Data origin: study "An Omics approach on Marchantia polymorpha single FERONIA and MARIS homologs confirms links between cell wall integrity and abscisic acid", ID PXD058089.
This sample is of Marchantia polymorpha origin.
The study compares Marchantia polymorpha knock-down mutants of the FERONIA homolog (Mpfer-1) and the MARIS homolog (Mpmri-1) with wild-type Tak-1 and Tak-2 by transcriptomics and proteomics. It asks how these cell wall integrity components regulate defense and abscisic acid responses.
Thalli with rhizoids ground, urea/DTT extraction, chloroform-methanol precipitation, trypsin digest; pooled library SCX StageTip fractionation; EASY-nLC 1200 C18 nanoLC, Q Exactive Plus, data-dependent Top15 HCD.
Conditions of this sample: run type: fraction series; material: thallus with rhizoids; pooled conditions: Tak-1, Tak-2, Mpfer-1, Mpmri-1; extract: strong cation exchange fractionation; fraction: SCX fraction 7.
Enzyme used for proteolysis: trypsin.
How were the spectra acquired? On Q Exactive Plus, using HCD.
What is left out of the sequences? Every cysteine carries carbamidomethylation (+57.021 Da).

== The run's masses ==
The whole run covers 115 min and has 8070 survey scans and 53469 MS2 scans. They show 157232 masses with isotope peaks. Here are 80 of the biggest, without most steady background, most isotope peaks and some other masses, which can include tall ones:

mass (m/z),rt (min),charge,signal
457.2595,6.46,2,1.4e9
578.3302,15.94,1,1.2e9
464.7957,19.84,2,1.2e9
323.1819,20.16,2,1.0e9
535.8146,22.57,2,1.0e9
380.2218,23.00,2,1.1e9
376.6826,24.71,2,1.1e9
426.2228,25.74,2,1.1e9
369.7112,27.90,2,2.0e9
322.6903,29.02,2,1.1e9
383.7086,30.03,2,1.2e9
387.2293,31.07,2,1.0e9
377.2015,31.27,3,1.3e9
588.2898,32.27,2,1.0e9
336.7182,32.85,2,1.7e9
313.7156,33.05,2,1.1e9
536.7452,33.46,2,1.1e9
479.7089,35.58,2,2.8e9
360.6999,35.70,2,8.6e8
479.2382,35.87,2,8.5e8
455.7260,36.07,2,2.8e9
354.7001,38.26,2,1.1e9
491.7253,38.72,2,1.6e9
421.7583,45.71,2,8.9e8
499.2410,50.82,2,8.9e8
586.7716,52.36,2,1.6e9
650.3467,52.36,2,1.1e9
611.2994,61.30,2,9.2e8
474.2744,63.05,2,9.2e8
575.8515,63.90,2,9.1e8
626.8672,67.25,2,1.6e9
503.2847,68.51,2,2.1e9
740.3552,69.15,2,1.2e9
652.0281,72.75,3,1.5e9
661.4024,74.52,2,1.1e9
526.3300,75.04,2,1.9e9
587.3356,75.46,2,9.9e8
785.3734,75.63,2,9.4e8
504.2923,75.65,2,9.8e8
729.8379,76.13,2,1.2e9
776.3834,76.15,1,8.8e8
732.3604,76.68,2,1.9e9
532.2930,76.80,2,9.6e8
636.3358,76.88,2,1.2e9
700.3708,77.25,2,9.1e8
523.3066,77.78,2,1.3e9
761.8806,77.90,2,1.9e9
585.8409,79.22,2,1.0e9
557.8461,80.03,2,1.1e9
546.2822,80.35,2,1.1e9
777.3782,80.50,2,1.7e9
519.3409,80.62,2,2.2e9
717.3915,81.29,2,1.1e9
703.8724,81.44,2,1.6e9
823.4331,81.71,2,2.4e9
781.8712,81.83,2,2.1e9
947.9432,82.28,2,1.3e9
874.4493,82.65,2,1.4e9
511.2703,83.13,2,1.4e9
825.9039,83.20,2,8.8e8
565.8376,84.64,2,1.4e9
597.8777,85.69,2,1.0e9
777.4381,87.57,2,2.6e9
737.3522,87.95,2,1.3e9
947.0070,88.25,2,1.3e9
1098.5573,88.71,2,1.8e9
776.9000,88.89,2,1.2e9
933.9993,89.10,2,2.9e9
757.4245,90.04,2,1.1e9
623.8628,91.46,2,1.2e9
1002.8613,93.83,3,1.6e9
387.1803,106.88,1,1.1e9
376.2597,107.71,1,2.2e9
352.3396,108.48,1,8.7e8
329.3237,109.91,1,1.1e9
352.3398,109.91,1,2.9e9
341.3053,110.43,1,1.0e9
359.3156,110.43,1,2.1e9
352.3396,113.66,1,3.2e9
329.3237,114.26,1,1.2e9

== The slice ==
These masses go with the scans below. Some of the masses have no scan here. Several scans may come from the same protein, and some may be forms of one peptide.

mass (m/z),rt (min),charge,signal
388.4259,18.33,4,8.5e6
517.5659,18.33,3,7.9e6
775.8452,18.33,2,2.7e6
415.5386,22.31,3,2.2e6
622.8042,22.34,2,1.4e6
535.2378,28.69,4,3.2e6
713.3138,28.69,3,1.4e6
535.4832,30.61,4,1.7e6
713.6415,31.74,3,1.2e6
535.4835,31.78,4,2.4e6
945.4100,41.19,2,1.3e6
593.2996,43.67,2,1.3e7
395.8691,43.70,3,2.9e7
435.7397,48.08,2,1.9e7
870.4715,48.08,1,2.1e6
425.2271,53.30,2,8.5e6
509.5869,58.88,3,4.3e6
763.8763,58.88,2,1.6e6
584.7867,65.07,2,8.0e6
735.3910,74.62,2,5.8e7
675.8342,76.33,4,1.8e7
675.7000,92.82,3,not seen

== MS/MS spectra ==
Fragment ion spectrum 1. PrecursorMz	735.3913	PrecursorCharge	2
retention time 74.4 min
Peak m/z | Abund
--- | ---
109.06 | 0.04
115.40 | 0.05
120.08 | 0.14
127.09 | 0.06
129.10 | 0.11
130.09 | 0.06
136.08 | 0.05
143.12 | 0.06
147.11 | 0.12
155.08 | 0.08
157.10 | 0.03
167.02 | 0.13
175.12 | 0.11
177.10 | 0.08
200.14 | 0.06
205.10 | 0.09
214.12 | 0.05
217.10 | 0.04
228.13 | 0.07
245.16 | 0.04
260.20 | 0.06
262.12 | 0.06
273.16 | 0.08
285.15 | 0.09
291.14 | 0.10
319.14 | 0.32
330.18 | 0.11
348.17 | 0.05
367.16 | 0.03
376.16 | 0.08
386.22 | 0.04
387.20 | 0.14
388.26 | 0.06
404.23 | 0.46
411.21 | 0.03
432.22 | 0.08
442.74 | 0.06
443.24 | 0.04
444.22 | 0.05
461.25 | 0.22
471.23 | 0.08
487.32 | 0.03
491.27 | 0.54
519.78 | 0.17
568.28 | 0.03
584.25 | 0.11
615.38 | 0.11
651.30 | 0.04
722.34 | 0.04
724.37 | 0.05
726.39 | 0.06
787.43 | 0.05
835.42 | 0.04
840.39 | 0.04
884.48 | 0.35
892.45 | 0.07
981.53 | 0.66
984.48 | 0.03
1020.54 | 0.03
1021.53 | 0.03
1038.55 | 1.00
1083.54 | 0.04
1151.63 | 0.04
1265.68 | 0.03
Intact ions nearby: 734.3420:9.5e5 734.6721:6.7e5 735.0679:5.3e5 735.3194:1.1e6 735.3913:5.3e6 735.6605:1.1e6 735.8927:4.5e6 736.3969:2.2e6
Top candidate: GFGGIGPPGDQVQIK
Conf.: firm, 99%
From: K Homology domain-containing protein (Mp_3g07780, A0AAF6AYH1)
What each peak is: [(147.11, "y1"), (260.20, "y2"), (388.26, "y3"), (487.32, "y4"), (615.38, "y5"), (787.43, "y7"), (884.48, "y8"), (442.74, "y8++"), (981.53, "y9"), (491.27, "y9++"), (1038.55, "y10"), (519.78, "y10++"), (1151.63, "y11"), (1265.68, "y13"), (205.10, "b2"), (262.12, "b3"), (319.14, "b4"), (432.22, "b5"), (129.10, "y1-H2O"), (130.09, "y1-NH3"), (1020.54, "y10-H2O"), (1021.53, "y10-NH3"), (471.23, "b6-H2O"), (568.28, "b7-H2O"), (177.10, "a2"), (291.14, "a4"), (404.23, "a5"), (726.39, "precursor-H2O++"), (127.09, "internal GP-CO"), (155.08, "internal GP"), (200.14, "internal QV-CO"), (228.13, "internal QV"), (285.15, "internal GGIG"), (367.16, "internal PPGD"), (120.08, "imm. F")]

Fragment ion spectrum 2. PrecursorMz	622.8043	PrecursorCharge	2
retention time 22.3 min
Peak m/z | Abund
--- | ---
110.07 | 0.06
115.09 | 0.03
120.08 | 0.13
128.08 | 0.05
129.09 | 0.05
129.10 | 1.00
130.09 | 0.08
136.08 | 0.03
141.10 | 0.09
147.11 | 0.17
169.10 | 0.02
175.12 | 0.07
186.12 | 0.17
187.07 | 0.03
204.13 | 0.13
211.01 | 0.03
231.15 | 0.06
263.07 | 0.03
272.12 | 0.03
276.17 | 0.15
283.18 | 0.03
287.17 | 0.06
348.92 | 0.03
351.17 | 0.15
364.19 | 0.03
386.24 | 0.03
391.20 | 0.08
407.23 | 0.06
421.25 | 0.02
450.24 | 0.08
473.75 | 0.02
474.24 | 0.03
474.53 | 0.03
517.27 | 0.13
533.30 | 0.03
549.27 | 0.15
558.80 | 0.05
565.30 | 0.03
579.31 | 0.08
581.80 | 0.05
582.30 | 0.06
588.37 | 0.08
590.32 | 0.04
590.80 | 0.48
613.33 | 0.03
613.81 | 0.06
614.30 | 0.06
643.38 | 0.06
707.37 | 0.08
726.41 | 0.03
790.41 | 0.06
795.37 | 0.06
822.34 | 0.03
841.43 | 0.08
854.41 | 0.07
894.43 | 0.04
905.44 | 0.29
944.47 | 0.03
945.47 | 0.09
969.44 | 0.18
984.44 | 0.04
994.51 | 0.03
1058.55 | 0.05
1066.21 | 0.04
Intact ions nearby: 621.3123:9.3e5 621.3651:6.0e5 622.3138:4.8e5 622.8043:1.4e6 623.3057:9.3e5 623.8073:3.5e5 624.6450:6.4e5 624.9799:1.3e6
Top candidate: FKDM(+15.99)GTVVM(+15.99)GK
Conf.: firm, 99%
From: Tr-type G domain-containing protein (Mp_1g00820, A0AAF6AK27)
What each peak is: [(147.11, "y1"), (204.13, "y2"), (351.17, "y3"), (450.24, "y4"), (707.37, "y7"), (854.41, "y8"), (969.44, "y9"), (549.27, "y10++"), (276.17, "b2"), (391.20, "b3"), (795.37, "b7"), (894.43, "b8"), (129.10, "y1-H2O"), (130.09, "y1-NH3"), (186.12, "y2-H2O"), (287.17, "y3-CH4SO"), (386.24, "y4-CH4SO"), (643.38, "y7-CH4SO"), (790.41, "y8-CH4SO"), (905.44, "y9-CH4SO"), (517.27, "y10-CH4SO++"), (474.24, "b4-CH4SO"), (590.80, "precursor-CH4SO++"), (613.81, "precursor-H2O++"), (614.30, "precursor-NH3++"), (120.08, "imm. F")]

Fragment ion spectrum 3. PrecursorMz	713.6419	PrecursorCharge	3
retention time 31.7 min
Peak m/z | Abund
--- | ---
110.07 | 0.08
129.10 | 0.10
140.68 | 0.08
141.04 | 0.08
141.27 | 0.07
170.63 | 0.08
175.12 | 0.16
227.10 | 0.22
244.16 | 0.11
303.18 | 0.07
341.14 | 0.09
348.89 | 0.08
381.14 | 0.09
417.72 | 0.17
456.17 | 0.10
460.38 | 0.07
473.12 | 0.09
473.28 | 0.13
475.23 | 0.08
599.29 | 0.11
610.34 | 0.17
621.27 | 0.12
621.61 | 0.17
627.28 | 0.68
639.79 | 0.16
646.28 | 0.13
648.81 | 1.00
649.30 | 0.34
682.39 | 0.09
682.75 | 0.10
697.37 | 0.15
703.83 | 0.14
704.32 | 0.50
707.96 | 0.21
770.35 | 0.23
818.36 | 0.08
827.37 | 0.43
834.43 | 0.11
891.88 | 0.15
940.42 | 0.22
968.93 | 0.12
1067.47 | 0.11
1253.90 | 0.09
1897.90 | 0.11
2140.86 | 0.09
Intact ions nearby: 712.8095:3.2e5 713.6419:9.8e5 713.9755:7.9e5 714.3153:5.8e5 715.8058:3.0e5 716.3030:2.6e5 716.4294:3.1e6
Top candidate: SN(+0.98)GPENDQPYSDHSHGIQR
Conf.: good, 90%
From: K Homology domain-containing protein (Mp_3g07780, A0AAF6AYH1)
What each peak is: [(175.12, "y1"), (303.18, "y2"), (473.28, "y4"), (610.34, "y5"), (697.37, "y6"), (834.43, "y7"), (417.72, "y7++"), (475.23, "y8++"), (648.81, "y11++"), (770.35, "y13++"), (827.37, "y14++"), (891.88, "y15++"), (940.42, "y16++"), (627.28, "y16+++"), (968.93, "y17++"), (646.28, "y17+++"), (639.79, "y11-H2O++"), (703.83, "y12-H2O++"), (704.32, "y12-NH3++"), (818.36, "y14-H2O++"), (707.96, "precursor-NH3+++"), (227.10, "internal PE"), (341.14, "internal PEN"), (456.17, "internal PEND"), (110.07, "imm. H")]

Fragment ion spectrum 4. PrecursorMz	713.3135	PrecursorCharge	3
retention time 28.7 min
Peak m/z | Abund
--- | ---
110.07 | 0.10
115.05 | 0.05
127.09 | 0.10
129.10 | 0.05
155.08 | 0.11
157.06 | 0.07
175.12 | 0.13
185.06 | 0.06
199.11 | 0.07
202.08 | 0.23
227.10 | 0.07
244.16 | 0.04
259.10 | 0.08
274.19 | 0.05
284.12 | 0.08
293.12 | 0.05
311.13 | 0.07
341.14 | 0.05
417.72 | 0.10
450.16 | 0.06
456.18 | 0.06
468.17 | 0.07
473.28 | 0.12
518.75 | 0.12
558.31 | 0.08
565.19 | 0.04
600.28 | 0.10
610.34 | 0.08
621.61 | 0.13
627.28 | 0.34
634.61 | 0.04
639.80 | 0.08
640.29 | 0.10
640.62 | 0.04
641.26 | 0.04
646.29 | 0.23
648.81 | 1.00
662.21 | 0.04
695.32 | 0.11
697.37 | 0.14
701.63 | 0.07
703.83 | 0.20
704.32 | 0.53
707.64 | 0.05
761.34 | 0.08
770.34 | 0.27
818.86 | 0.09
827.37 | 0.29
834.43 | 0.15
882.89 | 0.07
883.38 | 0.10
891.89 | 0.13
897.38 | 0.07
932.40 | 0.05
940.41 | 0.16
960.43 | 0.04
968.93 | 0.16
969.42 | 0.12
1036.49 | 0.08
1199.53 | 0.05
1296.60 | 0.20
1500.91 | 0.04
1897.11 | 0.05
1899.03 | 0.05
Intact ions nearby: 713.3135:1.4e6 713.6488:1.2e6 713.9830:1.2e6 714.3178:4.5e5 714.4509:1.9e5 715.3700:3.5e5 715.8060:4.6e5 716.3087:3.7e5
Relative to scan 3, this peptide measures about 0.99 Da lighter. Shared peaks include scan 3's y11++, y13++, y14++, y15++, y16++, y16+++, y17++ and y17+++.
Top candidate: SNGPENDQPYSDHSHGIQR
Conf.: firm, 99%
From: K Homology domain-containing protein (Mp_3g07780, A0AAF6AYH1)
What each peak is: [(175.12, "y1"), (473.28, "y4"), (610.34, "y5"), (697.37, "y6"), (834.43, "y7"), (417.72, "y7++"), (1036.49, "y9"), (518.75, "y9++"), (600.28, "y10++"), (1296.60, "y11"), (648.81, "y11++"), (770.34, "y13++"), (827.37, "y14++"), (891.89, "y15++"), (940.41, "y16++"), (627.28, "y16+++"), (968.93, "y17++"), (646.29, "y17+++"), (202.08, "b2"), (259.10, "b3"), (639.80, "y11-H2O++"), (640.29, "y11-NH3++"), (703.83, "y12-H2O++"), (704.32, "y12-NH3++"), (761.34, "y13-H2O++"), (818.86, "y14-NH3++"), (882.89, "y15-H2O++"), (883.38, "y15-NH3++"), (960.43, "y17-NH3++"), (185.06, "b2-NH3"), (468.17, "b5-NH3"), (707.64, "precursor-NH3+++"), (127.09, "internal GP-CO"), (155.08, "internal GP"), (199.11, "internal PE-CO"), (227.10, "internal PE"), (284.12, "internal GPE"), (341.14, "internal PEN"), (110.07, "imm. H")]

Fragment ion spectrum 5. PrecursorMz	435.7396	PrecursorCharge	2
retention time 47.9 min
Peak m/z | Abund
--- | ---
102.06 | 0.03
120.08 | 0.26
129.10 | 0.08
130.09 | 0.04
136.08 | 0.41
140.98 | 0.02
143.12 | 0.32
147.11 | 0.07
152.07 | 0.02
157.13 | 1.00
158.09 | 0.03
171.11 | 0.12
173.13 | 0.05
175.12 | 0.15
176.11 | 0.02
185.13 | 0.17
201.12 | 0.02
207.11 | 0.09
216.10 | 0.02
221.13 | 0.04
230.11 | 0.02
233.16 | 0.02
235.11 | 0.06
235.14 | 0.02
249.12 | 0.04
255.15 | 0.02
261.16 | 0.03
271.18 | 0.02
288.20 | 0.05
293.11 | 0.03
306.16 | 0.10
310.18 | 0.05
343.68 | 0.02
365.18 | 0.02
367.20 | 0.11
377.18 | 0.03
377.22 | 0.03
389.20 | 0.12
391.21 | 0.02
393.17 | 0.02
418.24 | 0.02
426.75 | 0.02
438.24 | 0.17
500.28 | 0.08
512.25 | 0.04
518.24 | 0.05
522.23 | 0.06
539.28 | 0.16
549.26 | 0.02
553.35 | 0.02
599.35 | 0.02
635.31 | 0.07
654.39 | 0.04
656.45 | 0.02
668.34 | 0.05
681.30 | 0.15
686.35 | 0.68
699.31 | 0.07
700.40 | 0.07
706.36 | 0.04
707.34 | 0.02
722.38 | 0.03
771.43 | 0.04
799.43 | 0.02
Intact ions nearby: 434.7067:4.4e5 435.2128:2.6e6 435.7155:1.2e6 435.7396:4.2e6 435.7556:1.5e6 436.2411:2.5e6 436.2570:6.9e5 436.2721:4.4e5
Top candidate: AIFTAGYK
Conf.: firm, 99%
From: Tr-type G domain-containing protein (Mp_1g00820, A0AAF6AK27)
What each peak is: [(147.11, "y1"), (310.18, "y2"), (367.20, "y3"), (438.24, "y4"), (539.28, "y5"), (686.35, "y6"), (343.68, "y6++"), (799.43, "y7"), (185.13, "b2"), (129.10, "y1-H2O"), (130.09, "y1-NH3"), (668.34, "y6-H2O"), (706.36, "b7-H2O"), (157.13, "a2"), (221.13, "internal FT-CO"), (230.11, "internal TAG"), (233.16, "internal IF-CO"), (249.12, "internal FT"), (261.16, "internal IF"), (393.17, "internal TAGY"), (120.08, "imm. F"), (136.08, "imm. Y")]

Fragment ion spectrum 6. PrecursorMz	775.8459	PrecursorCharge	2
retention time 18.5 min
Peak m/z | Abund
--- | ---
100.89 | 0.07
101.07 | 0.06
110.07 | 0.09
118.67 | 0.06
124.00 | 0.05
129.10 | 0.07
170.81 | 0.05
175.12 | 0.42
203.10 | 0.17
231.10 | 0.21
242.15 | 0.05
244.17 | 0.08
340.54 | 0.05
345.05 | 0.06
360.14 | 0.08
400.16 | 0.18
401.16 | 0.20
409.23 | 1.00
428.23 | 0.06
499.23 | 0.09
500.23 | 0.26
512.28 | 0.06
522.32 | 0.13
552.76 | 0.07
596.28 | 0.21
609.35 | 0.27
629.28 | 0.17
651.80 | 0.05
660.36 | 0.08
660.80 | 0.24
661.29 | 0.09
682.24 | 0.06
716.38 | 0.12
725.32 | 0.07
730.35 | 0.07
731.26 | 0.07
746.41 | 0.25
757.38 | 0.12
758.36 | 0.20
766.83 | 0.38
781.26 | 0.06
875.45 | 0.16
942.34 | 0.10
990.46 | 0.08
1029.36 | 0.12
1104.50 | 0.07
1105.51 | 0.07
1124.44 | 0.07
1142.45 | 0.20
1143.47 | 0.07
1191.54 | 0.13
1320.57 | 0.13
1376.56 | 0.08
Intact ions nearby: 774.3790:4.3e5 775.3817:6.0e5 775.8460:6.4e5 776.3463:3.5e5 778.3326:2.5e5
Top candidate: TEESNDEHSLPHR
Conf.: firm, 99%
From: K Homology domain-containing protein (Mp_3g07780, A0AAF6AYH1)
What each peak is: [(175.12, "y1"), (409.23, "y3"), (522.32, "y4"), (609.35, "y5"), (746.41, "y6"), (875.45, "y7"), (990.46, "y8"), (1104.50, "y9"), (552.76, "y9++"), (1191.54, "y10"), (596.28, "y10++"), (1320.57, "y11"), (660.80, "y11++"), (725.32, "y12++"), (231.10, "b2"), (360.14, "b3"), (942.34, "b8"), (1029.36, "b9"), (1142.45, "b10"), (1376.56, "b12"), (651.80, "y11-H2O++"), (1124.44, "b10-H2O"), (203.10, "a2"), (766.83, "precursor-H2O++"), (110.07, "imm. H"), (1105.51, "y9 isotope")]

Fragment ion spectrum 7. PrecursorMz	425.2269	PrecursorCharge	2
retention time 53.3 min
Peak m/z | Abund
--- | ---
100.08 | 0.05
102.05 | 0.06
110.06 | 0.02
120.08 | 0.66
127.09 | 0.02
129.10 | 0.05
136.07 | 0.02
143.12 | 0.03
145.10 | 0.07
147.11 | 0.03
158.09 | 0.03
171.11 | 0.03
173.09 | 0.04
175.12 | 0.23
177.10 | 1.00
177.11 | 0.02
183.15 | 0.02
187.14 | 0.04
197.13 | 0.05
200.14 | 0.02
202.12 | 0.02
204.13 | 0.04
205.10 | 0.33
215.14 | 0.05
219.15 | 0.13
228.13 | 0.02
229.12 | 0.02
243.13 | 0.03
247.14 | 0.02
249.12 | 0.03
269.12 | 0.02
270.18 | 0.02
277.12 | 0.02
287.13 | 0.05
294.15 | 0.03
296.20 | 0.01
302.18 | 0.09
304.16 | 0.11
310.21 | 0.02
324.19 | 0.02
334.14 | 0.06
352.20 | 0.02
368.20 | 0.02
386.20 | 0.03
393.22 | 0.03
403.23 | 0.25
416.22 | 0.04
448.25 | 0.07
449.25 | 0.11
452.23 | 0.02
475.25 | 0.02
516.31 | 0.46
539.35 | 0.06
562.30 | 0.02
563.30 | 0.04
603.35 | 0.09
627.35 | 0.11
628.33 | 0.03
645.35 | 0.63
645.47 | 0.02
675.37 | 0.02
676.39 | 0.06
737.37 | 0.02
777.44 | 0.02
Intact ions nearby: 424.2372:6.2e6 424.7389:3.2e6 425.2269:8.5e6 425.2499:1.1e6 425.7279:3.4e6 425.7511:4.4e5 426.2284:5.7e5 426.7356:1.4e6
Top candidate: GFELVER
Conf.: firm, 99%
From: 2-C-methyl-D-erythritol 4-phosphate cytidylyltransferase, chloroplastic (Mp_3g06780, A0AAF6AY45)
What each peak is: [(175.12, "y1"), (304.16, "y2"), (403.23, "y3"), (516.31, "y4"), (645.35, "y5"), (205.10, "b2"), (334.14, "b3"), (158.09, "y1-NH3"), (287.13, "y2-NH3"), (386.20, "y3-NH3"), (627.35, "y5-H2O"), (628.33, "y5-NH3"), (177.10, "a2"), (416.22, "precursor-H2O++"), (215.14, "internal EL-CO"), (229.12, "internal VE"), (243.13, "internal EL"), (249.12, "internal FE-CO"), (277.12, "internal FE"), (102.05, "imm. E"), (120.08, "imm. F")]

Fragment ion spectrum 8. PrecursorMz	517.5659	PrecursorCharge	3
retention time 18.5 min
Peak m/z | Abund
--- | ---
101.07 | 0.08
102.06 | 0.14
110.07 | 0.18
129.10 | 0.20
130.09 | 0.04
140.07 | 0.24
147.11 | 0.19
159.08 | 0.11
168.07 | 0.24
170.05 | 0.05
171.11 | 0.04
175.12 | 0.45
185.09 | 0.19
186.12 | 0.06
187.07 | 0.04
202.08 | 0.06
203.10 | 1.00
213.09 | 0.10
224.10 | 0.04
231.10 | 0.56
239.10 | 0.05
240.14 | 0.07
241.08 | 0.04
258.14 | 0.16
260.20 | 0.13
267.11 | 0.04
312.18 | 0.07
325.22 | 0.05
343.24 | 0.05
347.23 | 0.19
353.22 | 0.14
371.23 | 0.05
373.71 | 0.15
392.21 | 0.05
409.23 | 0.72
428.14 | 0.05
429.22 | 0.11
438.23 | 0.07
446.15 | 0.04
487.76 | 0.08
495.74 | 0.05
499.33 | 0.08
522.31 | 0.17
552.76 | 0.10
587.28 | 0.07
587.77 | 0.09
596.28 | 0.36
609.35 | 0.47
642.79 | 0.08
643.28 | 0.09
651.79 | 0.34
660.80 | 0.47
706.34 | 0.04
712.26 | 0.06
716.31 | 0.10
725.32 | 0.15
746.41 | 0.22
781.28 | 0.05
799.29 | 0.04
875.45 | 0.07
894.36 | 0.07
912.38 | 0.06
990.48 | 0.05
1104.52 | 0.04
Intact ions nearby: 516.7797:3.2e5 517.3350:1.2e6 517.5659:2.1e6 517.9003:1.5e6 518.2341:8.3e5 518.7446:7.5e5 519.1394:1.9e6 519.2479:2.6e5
Same neutral mass as scan 6, at another charge and at about the same time. Shared peaks include scan 6's y6, y7, y8, y9, y9++, y10++, y11++ and y12++.
Top candidate: TEESNDEHSLPHR
Conf.: firm, 99%
From: K Homology domain-containing protein (Mp_3g07780, A0AAF6AYH1)
What each peak is: [(175.12, "y1"), (312.18, "y2"), (409.23, "y3"), (522.31, "y4"), (609.35, "y5"), (746.41, "y6"), (373.71, "y6++"), (875.45, "y7"), (438.23, "y7++"), (990.48, "y8"), (495.74, "y8++"), (1104.52, "y9"), (552.76, "y9++"), (596.28, "y10++"), (660.80, "y11++"), (725.32, "y12++"), (231.10, "b2"), (392.21, "y3-NH3"), (429.22, "y7-H2O++"), (587.28, "y10-H2O++"), (587.77, "y10-NH3++"), (651.79, "y11-H2O++"), (716.31, "y12-H2O++"), (213.09, "b2-H2O"), (203.10, "a2"), (202.08, "internal SN"), (267.11, "internal EH"), (446.15, "internal ESND"), (102.06, "imm. E"), (110.07, "imm. H")]

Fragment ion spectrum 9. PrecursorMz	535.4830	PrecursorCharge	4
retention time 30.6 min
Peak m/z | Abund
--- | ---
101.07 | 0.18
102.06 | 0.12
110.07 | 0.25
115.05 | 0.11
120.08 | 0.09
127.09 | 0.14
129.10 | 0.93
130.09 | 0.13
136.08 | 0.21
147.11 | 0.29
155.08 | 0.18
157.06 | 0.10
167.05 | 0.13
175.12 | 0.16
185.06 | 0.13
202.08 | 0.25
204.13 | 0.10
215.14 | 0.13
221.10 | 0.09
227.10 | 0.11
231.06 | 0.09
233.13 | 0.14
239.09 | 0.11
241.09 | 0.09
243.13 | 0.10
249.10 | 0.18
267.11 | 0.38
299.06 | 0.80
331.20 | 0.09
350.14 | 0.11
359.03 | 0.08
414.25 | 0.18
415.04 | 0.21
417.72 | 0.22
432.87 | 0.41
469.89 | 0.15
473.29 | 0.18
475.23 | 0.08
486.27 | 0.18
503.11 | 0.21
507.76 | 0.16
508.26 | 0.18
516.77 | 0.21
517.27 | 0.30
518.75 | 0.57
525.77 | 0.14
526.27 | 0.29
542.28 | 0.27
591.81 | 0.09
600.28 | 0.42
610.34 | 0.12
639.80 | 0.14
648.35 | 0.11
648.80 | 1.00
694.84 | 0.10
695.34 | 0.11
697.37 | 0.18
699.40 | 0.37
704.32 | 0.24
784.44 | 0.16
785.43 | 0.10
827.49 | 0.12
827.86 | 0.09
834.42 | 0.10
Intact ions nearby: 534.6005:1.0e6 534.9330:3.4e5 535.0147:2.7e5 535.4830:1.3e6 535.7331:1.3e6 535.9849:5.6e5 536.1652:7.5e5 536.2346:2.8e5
Same neutral mass as scan 3, at another charge. A modification may sit on another residue here, which would move the fragments between the two sites. The peaks in common include that scan's y1, y4, y5, y6, y7, y7++, y8++ and y11++.
Top candidate: SNGPEN(+0.98)DQPYSDHSHGIQR
Conf.: fair, 75%
Close rivals: SNGPENDQ(+0.98)PYSDHSHGIQR [speculative, 20%]
From: K Homology domain-containing protein (Mp_3g07780, A0AAF6AYH1)
What each peak is, taking the likeliest candidate: [(175.12, "y1"), (473.29, "y4"), (610.34, "y5"), (697.37, "y6"), (233.13, "y6+++"), (834.42, "y7"), (417.72, "y7++"), (475.23, "y8++"), (518.75, "y9++"), (600.28, "y10++"), (648.80, "y11++"), (432.87, "y11+++"), (827.86, "y14++"), (202.08, "b2"), (639.80, "y11-H2O++"), (704.32, "y12-NH3++"), (185.06, "b2-NH3"), (241.09, "b3-H2O"), (101.07, "imm. Q"), (102.06, "imm. E"), (110.07, "imm. H"), (136.08, "imm. Y")]

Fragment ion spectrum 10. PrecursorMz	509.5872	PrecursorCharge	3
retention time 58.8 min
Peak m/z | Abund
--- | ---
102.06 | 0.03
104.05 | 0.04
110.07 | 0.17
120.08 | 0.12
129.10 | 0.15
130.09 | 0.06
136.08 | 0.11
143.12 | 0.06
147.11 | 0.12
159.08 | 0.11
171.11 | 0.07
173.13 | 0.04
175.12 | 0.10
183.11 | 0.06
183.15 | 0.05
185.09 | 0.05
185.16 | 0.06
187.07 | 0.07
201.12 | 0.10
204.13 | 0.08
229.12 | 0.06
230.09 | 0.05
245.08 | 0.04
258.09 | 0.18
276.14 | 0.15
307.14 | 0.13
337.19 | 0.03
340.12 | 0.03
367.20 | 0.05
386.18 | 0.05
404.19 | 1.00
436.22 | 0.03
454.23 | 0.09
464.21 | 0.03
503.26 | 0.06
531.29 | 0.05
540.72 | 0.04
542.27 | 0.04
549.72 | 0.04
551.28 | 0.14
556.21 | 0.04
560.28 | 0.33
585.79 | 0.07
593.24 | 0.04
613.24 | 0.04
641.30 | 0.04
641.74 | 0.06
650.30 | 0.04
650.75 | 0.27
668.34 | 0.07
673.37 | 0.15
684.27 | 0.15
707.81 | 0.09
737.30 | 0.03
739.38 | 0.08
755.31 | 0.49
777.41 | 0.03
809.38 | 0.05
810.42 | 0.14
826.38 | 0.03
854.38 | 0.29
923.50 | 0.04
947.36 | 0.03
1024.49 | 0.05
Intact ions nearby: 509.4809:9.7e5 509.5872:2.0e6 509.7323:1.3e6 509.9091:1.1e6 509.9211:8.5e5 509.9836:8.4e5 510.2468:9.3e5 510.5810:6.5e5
Top candidate: DAMTHGAAVLGVPCK
Conf.: firm, 99%
From: 2-C-methyl-D-erythritol 4-phosphate cytidylyltransferase, chloroplastic (Mp_3g06780, A0AAF6AY45)
What each peak is: [(147.11, "y1"), (307.14, "y2"), (404.19, "y3"), (503.26, "y4"), (560.28, "y5"), (673.37, "y6"), (337.19, "y6++"), (187.07, "b2"), (556.21, "b5"), (613.24, "b6"), (684.27, "b7"), (755.31, "b8"), (854.38, "b9"), (1024.49, "b11"), (129.10, "y1-H2O"), (130.09, "y1-NH3"), (386.18, "y3-H2O"), (737.30, "b8-H2O"), (159.08, "a2"), (826.38, "a9"), (143.12, "internal AV-CO"), (171.11, "internal AV"), (230.09, "internal PC-CO"), (258.09, "internal PC"), (104.05, "imm. M"), (110.07, "imm. H")]
Probably mixed in: DSHSDEYLHTDLAPSYGK [z=4] - y2 204.13, b3 340.12, y3 367.20, y4 454.23, y5 551.28

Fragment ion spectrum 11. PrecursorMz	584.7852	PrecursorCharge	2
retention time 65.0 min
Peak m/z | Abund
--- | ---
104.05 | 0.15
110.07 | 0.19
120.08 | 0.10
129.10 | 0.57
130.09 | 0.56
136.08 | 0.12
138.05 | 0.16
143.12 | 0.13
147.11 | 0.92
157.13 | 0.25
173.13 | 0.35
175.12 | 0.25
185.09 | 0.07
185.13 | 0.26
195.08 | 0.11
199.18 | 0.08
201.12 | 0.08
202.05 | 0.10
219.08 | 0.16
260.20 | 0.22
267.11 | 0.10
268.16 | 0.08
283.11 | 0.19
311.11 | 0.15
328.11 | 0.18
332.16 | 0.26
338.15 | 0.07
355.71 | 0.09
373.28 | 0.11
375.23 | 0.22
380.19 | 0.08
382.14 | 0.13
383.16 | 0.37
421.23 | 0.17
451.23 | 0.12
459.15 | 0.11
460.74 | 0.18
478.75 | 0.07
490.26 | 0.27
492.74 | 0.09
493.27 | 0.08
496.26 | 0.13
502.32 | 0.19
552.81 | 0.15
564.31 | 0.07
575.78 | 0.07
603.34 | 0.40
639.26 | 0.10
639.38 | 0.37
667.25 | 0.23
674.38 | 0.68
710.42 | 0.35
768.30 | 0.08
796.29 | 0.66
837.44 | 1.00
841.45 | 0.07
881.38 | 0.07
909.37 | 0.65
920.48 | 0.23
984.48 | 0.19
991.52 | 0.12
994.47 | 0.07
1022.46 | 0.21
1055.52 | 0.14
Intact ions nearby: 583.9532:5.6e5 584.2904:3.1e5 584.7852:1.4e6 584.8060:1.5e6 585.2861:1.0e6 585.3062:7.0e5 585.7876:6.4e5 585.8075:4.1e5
Top candidate: (-17.03)-QTDMAHELIK
Conf.: firm, 99%
From: K Homology domain-containing protein (Mp_3g07780, A0AAF6AYH1)
What each peak is: [(147.11, "y1"), (260.20, "y2"), (373.28, "y3"), (502.32, "y4"), (639.38, "y5"), (710.42, "y6"), (355.71, "y6++"), (841.45, "y7"), (421.23, "y7++"), (478.75, "y8++"), (328.11, "b3"), (459.15, "b4"), (667.25, "b6"), (796.29, "b7"), (909.37, "b8"), (1022.46, "b9"), (129.10, "y1-H2O"), (130.09, "y1-NH3"), (195.08, "b2-H2O"), (185.09, "a2"), (639.26, "a6"), (768.30, "a7"), (881.38, "a8"), (994.47, "a9"), (575.78, "precursor-H2O++"), (267.11, "internal HE"), (338.15, "internal AHE"), (380.19, "internal HEL"), (451.23, "internal AHEL"), (493.27, "internal HELI"), (104.05, "imm. M"), (110.07, "imm. H")]

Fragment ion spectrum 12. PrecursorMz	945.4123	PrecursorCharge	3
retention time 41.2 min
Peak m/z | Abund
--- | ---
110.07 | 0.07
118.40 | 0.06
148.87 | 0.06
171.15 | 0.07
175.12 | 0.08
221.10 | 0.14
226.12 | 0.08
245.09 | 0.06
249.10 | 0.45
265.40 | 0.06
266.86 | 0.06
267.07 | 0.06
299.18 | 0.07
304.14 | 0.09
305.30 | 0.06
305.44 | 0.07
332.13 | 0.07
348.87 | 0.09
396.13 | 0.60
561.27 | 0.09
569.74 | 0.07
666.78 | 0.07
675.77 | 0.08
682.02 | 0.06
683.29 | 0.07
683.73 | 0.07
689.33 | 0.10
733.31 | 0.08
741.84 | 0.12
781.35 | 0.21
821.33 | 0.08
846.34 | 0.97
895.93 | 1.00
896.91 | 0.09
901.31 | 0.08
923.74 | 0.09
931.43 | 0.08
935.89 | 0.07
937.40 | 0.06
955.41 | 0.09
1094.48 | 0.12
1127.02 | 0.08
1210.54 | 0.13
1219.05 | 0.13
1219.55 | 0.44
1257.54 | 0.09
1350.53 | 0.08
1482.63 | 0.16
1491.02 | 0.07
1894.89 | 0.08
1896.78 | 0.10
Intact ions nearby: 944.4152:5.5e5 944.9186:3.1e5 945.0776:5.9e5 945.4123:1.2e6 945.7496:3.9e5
Top candidate: QHMPAQEYHQ(+0.98)TPQYYNQQGNQSR
Conf.: speculative, 30%
Close rivals: QHMPAQEYHQTPQYYNQQGNQSR via the M+1 peak [speculative, 20%]; QHMPAQ(+0.98)EYHQTPQYYNQQGNQSR [speculative, 20%]; Q(+0.98)HMPAQEYHQTPQYYNQQGNQSR [speculative, 15%]
From: K Homology domain-containing protein (Mp_3g07780, A0AAF6AYH1)
What each peak is, taking the likeliest candidate: [(175.12, "y1"), (561.27, "y5"), (689.33, "y6"), (931.43, "y8"), (1094.48, "y9"), (1257.54, "y10"), (1482.63, "y12"), (741.84, "y12++"), (1219.55, "y20++"), (733.31, "y12-NH3++"), (1210.54, "y20-H2O++"), (249.10, "b2-NH3"), (110.07, "imm. H")]

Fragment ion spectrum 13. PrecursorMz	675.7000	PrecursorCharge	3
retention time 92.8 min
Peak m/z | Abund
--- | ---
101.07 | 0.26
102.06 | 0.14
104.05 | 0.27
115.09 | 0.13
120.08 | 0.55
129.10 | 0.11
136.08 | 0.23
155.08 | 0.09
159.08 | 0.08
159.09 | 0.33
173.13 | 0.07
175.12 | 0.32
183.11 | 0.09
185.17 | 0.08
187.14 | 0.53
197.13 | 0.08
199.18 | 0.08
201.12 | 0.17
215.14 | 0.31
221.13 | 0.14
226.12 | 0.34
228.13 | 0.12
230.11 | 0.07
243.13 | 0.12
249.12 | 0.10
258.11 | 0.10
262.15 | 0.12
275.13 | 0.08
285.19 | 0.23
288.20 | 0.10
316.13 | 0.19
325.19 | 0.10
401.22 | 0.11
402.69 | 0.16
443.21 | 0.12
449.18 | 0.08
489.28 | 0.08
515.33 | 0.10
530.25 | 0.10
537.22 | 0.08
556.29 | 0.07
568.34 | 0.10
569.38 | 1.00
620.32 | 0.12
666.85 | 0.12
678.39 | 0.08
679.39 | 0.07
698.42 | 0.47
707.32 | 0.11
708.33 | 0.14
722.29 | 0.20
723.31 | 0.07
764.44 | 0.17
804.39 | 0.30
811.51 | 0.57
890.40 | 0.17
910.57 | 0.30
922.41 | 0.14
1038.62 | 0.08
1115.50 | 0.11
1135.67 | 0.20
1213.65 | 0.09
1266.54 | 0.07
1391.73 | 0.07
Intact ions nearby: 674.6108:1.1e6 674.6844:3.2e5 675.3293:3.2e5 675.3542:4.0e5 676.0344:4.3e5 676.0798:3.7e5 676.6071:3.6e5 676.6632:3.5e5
Top candidate: TLWEMQTPQVIEPALLR
Conf.: firm, 99%
From: 2-C-methyl-D-erythritol 4-phosphate cytidylyltransferase, chloroplastic (Mp_3g06780, A0AAF6AY45)
What each peak is: [(175.12, "y1"), (288.20, "y2"), (569.38, "y5"), (285.19, "y5++"), (698.42, "y6"), (811.51, "y7"), (910.57, "y8"), (1038.62, "y9"), (1135.67, "y10"), (568.34, "y10++"), (215.14, "b2"), (401.22, "b3"), (530.25, "b4"), (890.40, "b7"), (1115.50, "b9"), (197.13, "b2-H2O"), (187.14, "a2"), (226.12, "internal PQ"), (228.13, "internal QV"), (230.11, "internal QT"), (243.13, "internal IE"), (316.13, "internal WE"), (325.19, "internal PQV"), (101.07, "imm. Q"), (102.06, "imm. E"), (104.05, "imm. M"), (159.09, "imm. W")]

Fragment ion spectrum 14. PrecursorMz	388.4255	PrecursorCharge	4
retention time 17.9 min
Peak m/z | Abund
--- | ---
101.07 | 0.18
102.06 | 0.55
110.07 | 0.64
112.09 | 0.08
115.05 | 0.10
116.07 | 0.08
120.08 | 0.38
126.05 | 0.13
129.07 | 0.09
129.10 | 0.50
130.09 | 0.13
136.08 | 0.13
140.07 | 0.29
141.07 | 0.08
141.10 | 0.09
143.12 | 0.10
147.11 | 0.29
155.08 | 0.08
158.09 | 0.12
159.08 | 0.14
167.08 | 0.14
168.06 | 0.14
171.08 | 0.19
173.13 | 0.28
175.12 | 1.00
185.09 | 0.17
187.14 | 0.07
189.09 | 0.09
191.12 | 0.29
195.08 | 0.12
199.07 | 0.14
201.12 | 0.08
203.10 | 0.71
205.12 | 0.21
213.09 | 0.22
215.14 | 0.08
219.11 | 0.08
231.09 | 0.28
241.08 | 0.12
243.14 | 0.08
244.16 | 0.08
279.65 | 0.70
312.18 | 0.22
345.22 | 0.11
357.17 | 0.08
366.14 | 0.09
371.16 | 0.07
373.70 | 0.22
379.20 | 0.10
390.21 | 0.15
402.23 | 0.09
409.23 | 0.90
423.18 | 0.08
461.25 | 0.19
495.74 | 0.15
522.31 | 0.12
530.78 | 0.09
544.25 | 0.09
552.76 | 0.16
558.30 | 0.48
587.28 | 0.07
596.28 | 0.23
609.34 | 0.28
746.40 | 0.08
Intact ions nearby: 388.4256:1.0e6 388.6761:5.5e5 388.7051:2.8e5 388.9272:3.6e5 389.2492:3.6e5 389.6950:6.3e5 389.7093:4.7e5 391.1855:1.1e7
Same neutral mass as scan 8, in a different charge state. Shared peaks include that scan's y3, y4, y5, y6, y6++, y8++, y9++ and y10++.
Top candidate: TEESNDEHSLPHR
Conf.: firm, 99%
From: K Homology domain-containing protein (Mp_3g07780, A0AAF6AYH1)
What each peak is: [(175.12, "y1"), (312.18, "y2"), (409.23, "y3"), (205.12, "y3++"), (522.31, "y4"), (609.34, "y5"), (746.40, "y6"), (373.70, "y6++"), (495.74, "y8++"), (552.76, "y9++"), (596.28, "y10++"), (231.09, "b2"), (158.09, "y1-NH3"), (544.25, "y9-NH3++"), (587.28, "y10-H2O++"), (213.09, "b2-H2O"), (203.10, "a2"), (173.13, "internal SL-CO"), (201.12, "internal SL"), (102.06, "imm. E"), (110.07, "imm. H"), (112.09, "imm. R-NH3")]

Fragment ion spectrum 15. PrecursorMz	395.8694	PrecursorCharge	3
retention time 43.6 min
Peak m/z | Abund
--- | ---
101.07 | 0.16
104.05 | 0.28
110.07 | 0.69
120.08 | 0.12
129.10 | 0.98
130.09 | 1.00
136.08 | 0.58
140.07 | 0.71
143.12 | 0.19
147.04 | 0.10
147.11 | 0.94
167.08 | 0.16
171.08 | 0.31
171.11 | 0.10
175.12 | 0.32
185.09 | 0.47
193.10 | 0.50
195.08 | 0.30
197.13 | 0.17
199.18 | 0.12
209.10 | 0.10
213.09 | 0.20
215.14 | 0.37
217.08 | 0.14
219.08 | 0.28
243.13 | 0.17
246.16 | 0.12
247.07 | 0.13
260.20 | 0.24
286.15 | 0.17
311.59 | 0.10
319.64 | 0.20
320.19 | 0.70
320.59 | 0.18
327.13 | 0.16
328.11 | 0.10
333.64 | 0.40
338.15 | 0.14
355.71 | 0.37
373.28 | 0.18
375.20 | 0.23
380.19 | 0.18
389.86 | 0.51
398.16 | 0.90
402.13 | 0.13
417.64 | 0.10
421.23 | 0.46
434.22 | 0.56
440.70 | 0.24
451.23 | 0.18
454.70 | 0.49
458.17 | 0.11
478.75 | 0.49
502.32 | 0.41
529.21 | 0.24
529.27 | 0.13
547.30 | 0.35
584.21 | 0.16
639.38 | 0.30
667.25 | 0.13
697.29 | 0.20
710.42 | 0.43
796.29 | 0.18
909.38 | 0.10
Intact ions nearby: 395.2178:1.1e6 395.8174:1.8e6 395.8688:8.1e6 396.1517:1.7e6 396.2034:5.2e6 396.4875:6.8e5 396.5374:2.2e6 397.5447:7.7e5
Relative to scan 11, this peptide measures about 17.03 Da heavier. Shared peaks include that scan's y2, y3, y4, y5, y6, y6++, y7++ and y8++.
Top candidate: QTDMAHELIK
Conf.: firm, 99%
From: K Homology domain-containing protein (Mp_3g07780, A0AAF6AYH1)
What each peak is: [(147.11, "y1"), (260.20, "y2"), (373.28, "y3"), (502.32, "y4"), (639.38, "y5"), (320.19, "y5++"), (710.42, "y6"), (355.71, "y6++"), (421.23, "y7++"), (478.75, "y8++"), (529.27, "y9++"), (129.10, "y1-H2O"), (130.09, "y1-NH3"), (213.09, "b2-NH3"), (327.13, "b3-H2O"), (328.11, "b3-NH3"), (458.17, "b4-H2O"), (529.21, "b5-H2O"), (667.25, "b6-NH3"), (333.64, "b6-H2O++"), (796.29, "b7-NH3"), (398.16, "b7-H2O++"), (909.38, "b8-NH3"), (454.70, "b8-H2O++"), (101.07, "a1"), (389.86, "precursor-H2O+++"), (209.10, "internal AH"), (215.14, "internal EL-CO"), (217.08, "internal TD"), (219.08, "internal DM-CO"), (243.13, "internal EL"), (247.07, "internal DM"), (338.15, "internal AHE"), (380.19, "internal HEL"), (451.23, "internal AHEL"), (104.05, "imm. M"), (110.07, "imm. H")]

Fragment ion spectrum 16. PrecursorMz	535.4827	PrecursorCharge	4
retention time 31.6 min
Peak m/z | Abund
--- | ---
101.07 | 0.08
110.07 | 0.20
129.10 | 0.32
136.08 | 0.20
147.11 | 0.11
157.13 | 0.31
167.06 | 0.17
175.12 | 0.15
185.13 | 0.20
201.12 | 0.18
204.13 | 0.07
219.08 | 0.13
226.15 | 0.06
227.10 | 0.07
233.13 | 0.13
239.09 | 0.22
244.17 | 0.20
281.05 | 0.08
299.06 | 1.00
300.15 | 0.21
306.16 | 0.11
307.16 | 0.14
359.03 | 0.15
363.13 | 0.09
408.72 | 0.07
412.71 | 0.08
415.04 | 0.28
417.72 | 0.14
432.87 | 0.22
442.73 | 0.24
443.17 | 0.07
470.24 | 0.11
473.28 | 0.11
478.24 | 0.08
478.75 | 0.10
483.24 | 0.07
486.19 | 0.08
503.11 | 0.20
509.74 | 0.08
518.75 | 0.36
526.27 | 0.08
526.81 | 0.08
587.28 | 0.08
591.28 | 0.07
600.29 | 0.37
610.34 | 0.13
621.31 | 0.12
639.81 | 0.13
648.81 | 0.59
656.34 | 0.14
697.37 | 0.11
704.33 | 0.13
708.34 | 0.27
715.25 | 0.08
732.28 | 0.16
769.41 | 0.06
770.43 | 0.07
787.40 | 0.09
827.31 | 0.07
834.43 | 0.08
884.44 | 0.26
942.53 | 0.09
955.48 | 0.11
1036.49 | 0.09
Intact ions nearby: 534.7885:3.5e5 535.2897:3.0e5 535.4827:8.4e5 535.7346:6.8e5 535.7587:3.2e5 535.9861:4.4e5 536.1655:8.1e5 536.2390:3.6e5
Same neutral mass as scan 3, at another charge and at about the same time. Shared peaks include scan 3's y1, y4, y5, y6, y7, y7++ and y11++.
Top candidate: SN(+0.98)GPENDQPYSDHSHGIQR
Conf.: good, 90%
From: K Homology domain-containing protein (Mp_3g07780, A0AAF6AYH1)
What each peak is: [(175.12, "y1"), (473.28, "y4"), (610.34, "y5"), (697.37, "y6"), (233.13, "y6+++"), (834.43, "y7"), (417.72, "y7++"), (1036.49, "y9"), (518.75, "y9++"), (600.29, "y10++"), (648.81, "y11++"), (432.87, "y11+++"), (486.19, "b5"), (715.25, "b7"), (408.72, "y7-H2O++"), (509.74, "y9-H2O++"), (591.28, "y10-H2O++"), (639.81, "y11-H2O++"), (704.33, "y12-NH3++"), (101.07, "imm. Q"), (110.07, "imm. H"), (136.08, "imm. Y")]

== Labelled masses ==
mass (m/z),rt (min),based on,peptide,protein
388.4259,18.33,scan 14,TEESNDEHSLPHR,K Homology domain-containing protein (A0AAF6AYH1)
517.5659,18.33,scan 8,TEESNDEHSLPHR,K Homology domain-containing protein (A0AAF6AYH1)
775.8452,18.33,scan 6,TEESNDEHSLPHR,K Homology domain-containing protein (A0AAF6AYH1)
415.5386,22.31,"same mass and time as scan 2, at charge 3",FKDM(+15.99)GTVVM(+15.99)GK,Tr-type G domain-containing protein (A0AAF6AK27)
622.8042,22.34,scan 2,FKDM(+15.99)GTVVM(+15.99)GK,Tr-type G domain-containing protein (A0AAF6AK27)
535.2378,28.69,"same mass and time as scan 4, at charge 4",SNGPENDQPYSDHSHGIQR,K Homology domain-containing protein (A0AAF6AYH1)
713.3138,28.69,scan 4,SNGPENDQPYSDHSHGIQR,K Homology domain-containing protein (A0AAF6AYH1)
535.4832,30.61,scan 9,SNGPEN(+0.98)DQPYSDHSHGIQR (site uncertain),K Homology domain-containing protein (A0AAF6AYH1)
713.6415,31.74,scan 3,SN(+0.98)GPENDQPYSDHSHGIQR,K Homology domain-containing protein (A0AAF6AYH1)
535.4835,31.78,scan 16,SN(+0.98)GPENDQPYSDHSHGIQR,K Homology domain-containing protein (A0AAF6AYH1)
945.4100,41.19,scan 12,QHMPAQEYHQ(+0.98)TPQYYNQQGNQSR (uncertain),K Homology domain-containing protein (A0AAF6AYH1)
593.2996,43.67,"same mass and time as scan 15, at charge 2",QTDMAHELIK,K Homology domain-containing protein (A0AAF6AYH1)
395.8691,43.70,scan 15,QTDMAHELIK,K Homology domain-containing protein (A0AAF6AYH1)
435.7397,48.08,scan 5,AIFTAGYK,Tr-type G domain-containing protein (A0AAF6AK27)
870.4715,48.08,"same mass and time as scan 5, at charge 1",AIFTAGYK,Tr-type G domain-containing protein (A0AAF6AK27)
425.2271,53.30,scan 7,GFELVER,"2-C-methyl-D-erythritol 4-phosphate cytidylyltransferase, chloroplastic (A0AAF6AY45)"
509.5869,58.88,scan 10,DAMTHGAAVLGVPCK,"2-C-methyl-D-erythritol 4-phosphate cytidylyltransferase, chloroplastic (A0AAF6AY45)"
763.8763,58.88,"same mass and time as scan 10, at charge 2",DAMTHGAAVLGVPCK,"2-C-methyl-D-erythritol 4-phosphate cytidylyltransferase, chloroplastic (A0AAF6AY45)"
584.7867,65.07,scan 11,(-17.03)-QTDMAHELIK,K Homology domain-containing protein (A0AAF6AYH1)
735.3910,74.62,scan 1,GFGGIGPPGDQVQIK,K Homology domain-containing protein (A0AAF6AYH1)
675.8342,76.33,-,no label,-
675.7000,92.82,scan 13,TLWEMQTPQVIEPALLR,"2-C-methyl-D-erythritol 4-phosphate cytidylyltransferase, chloroplastic (A0AAF6AY45)"

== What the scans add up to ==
- Scans 1, 3, 4, 6, 8, 9, 11, 12, 14, 15 and 16: 5 peptides of K Homology domain-containing protein (Mp_3g07780, A0AAF6AYH1). These scans cover residues 84-115, 124-146, 230-244 and 302-311 of its 542 residues.
- Scans 2 and 5: 2 peptides of Tr-type G domain-containing protein (Mp_1g00820, A0AAF6AK27). These scans cover residues 431-441 and 528-535 of its 624 residues.
- Scans 7, 10 and 13: 3 peptides of 2-C-methyl-D-erythritol 4-phosphate cytidylyltransferase, chloroplastic (Mp_3g06780, A0AAF6AY45). These scans cover residues 220-234, 254-270 and 272-278 of its 325 residues.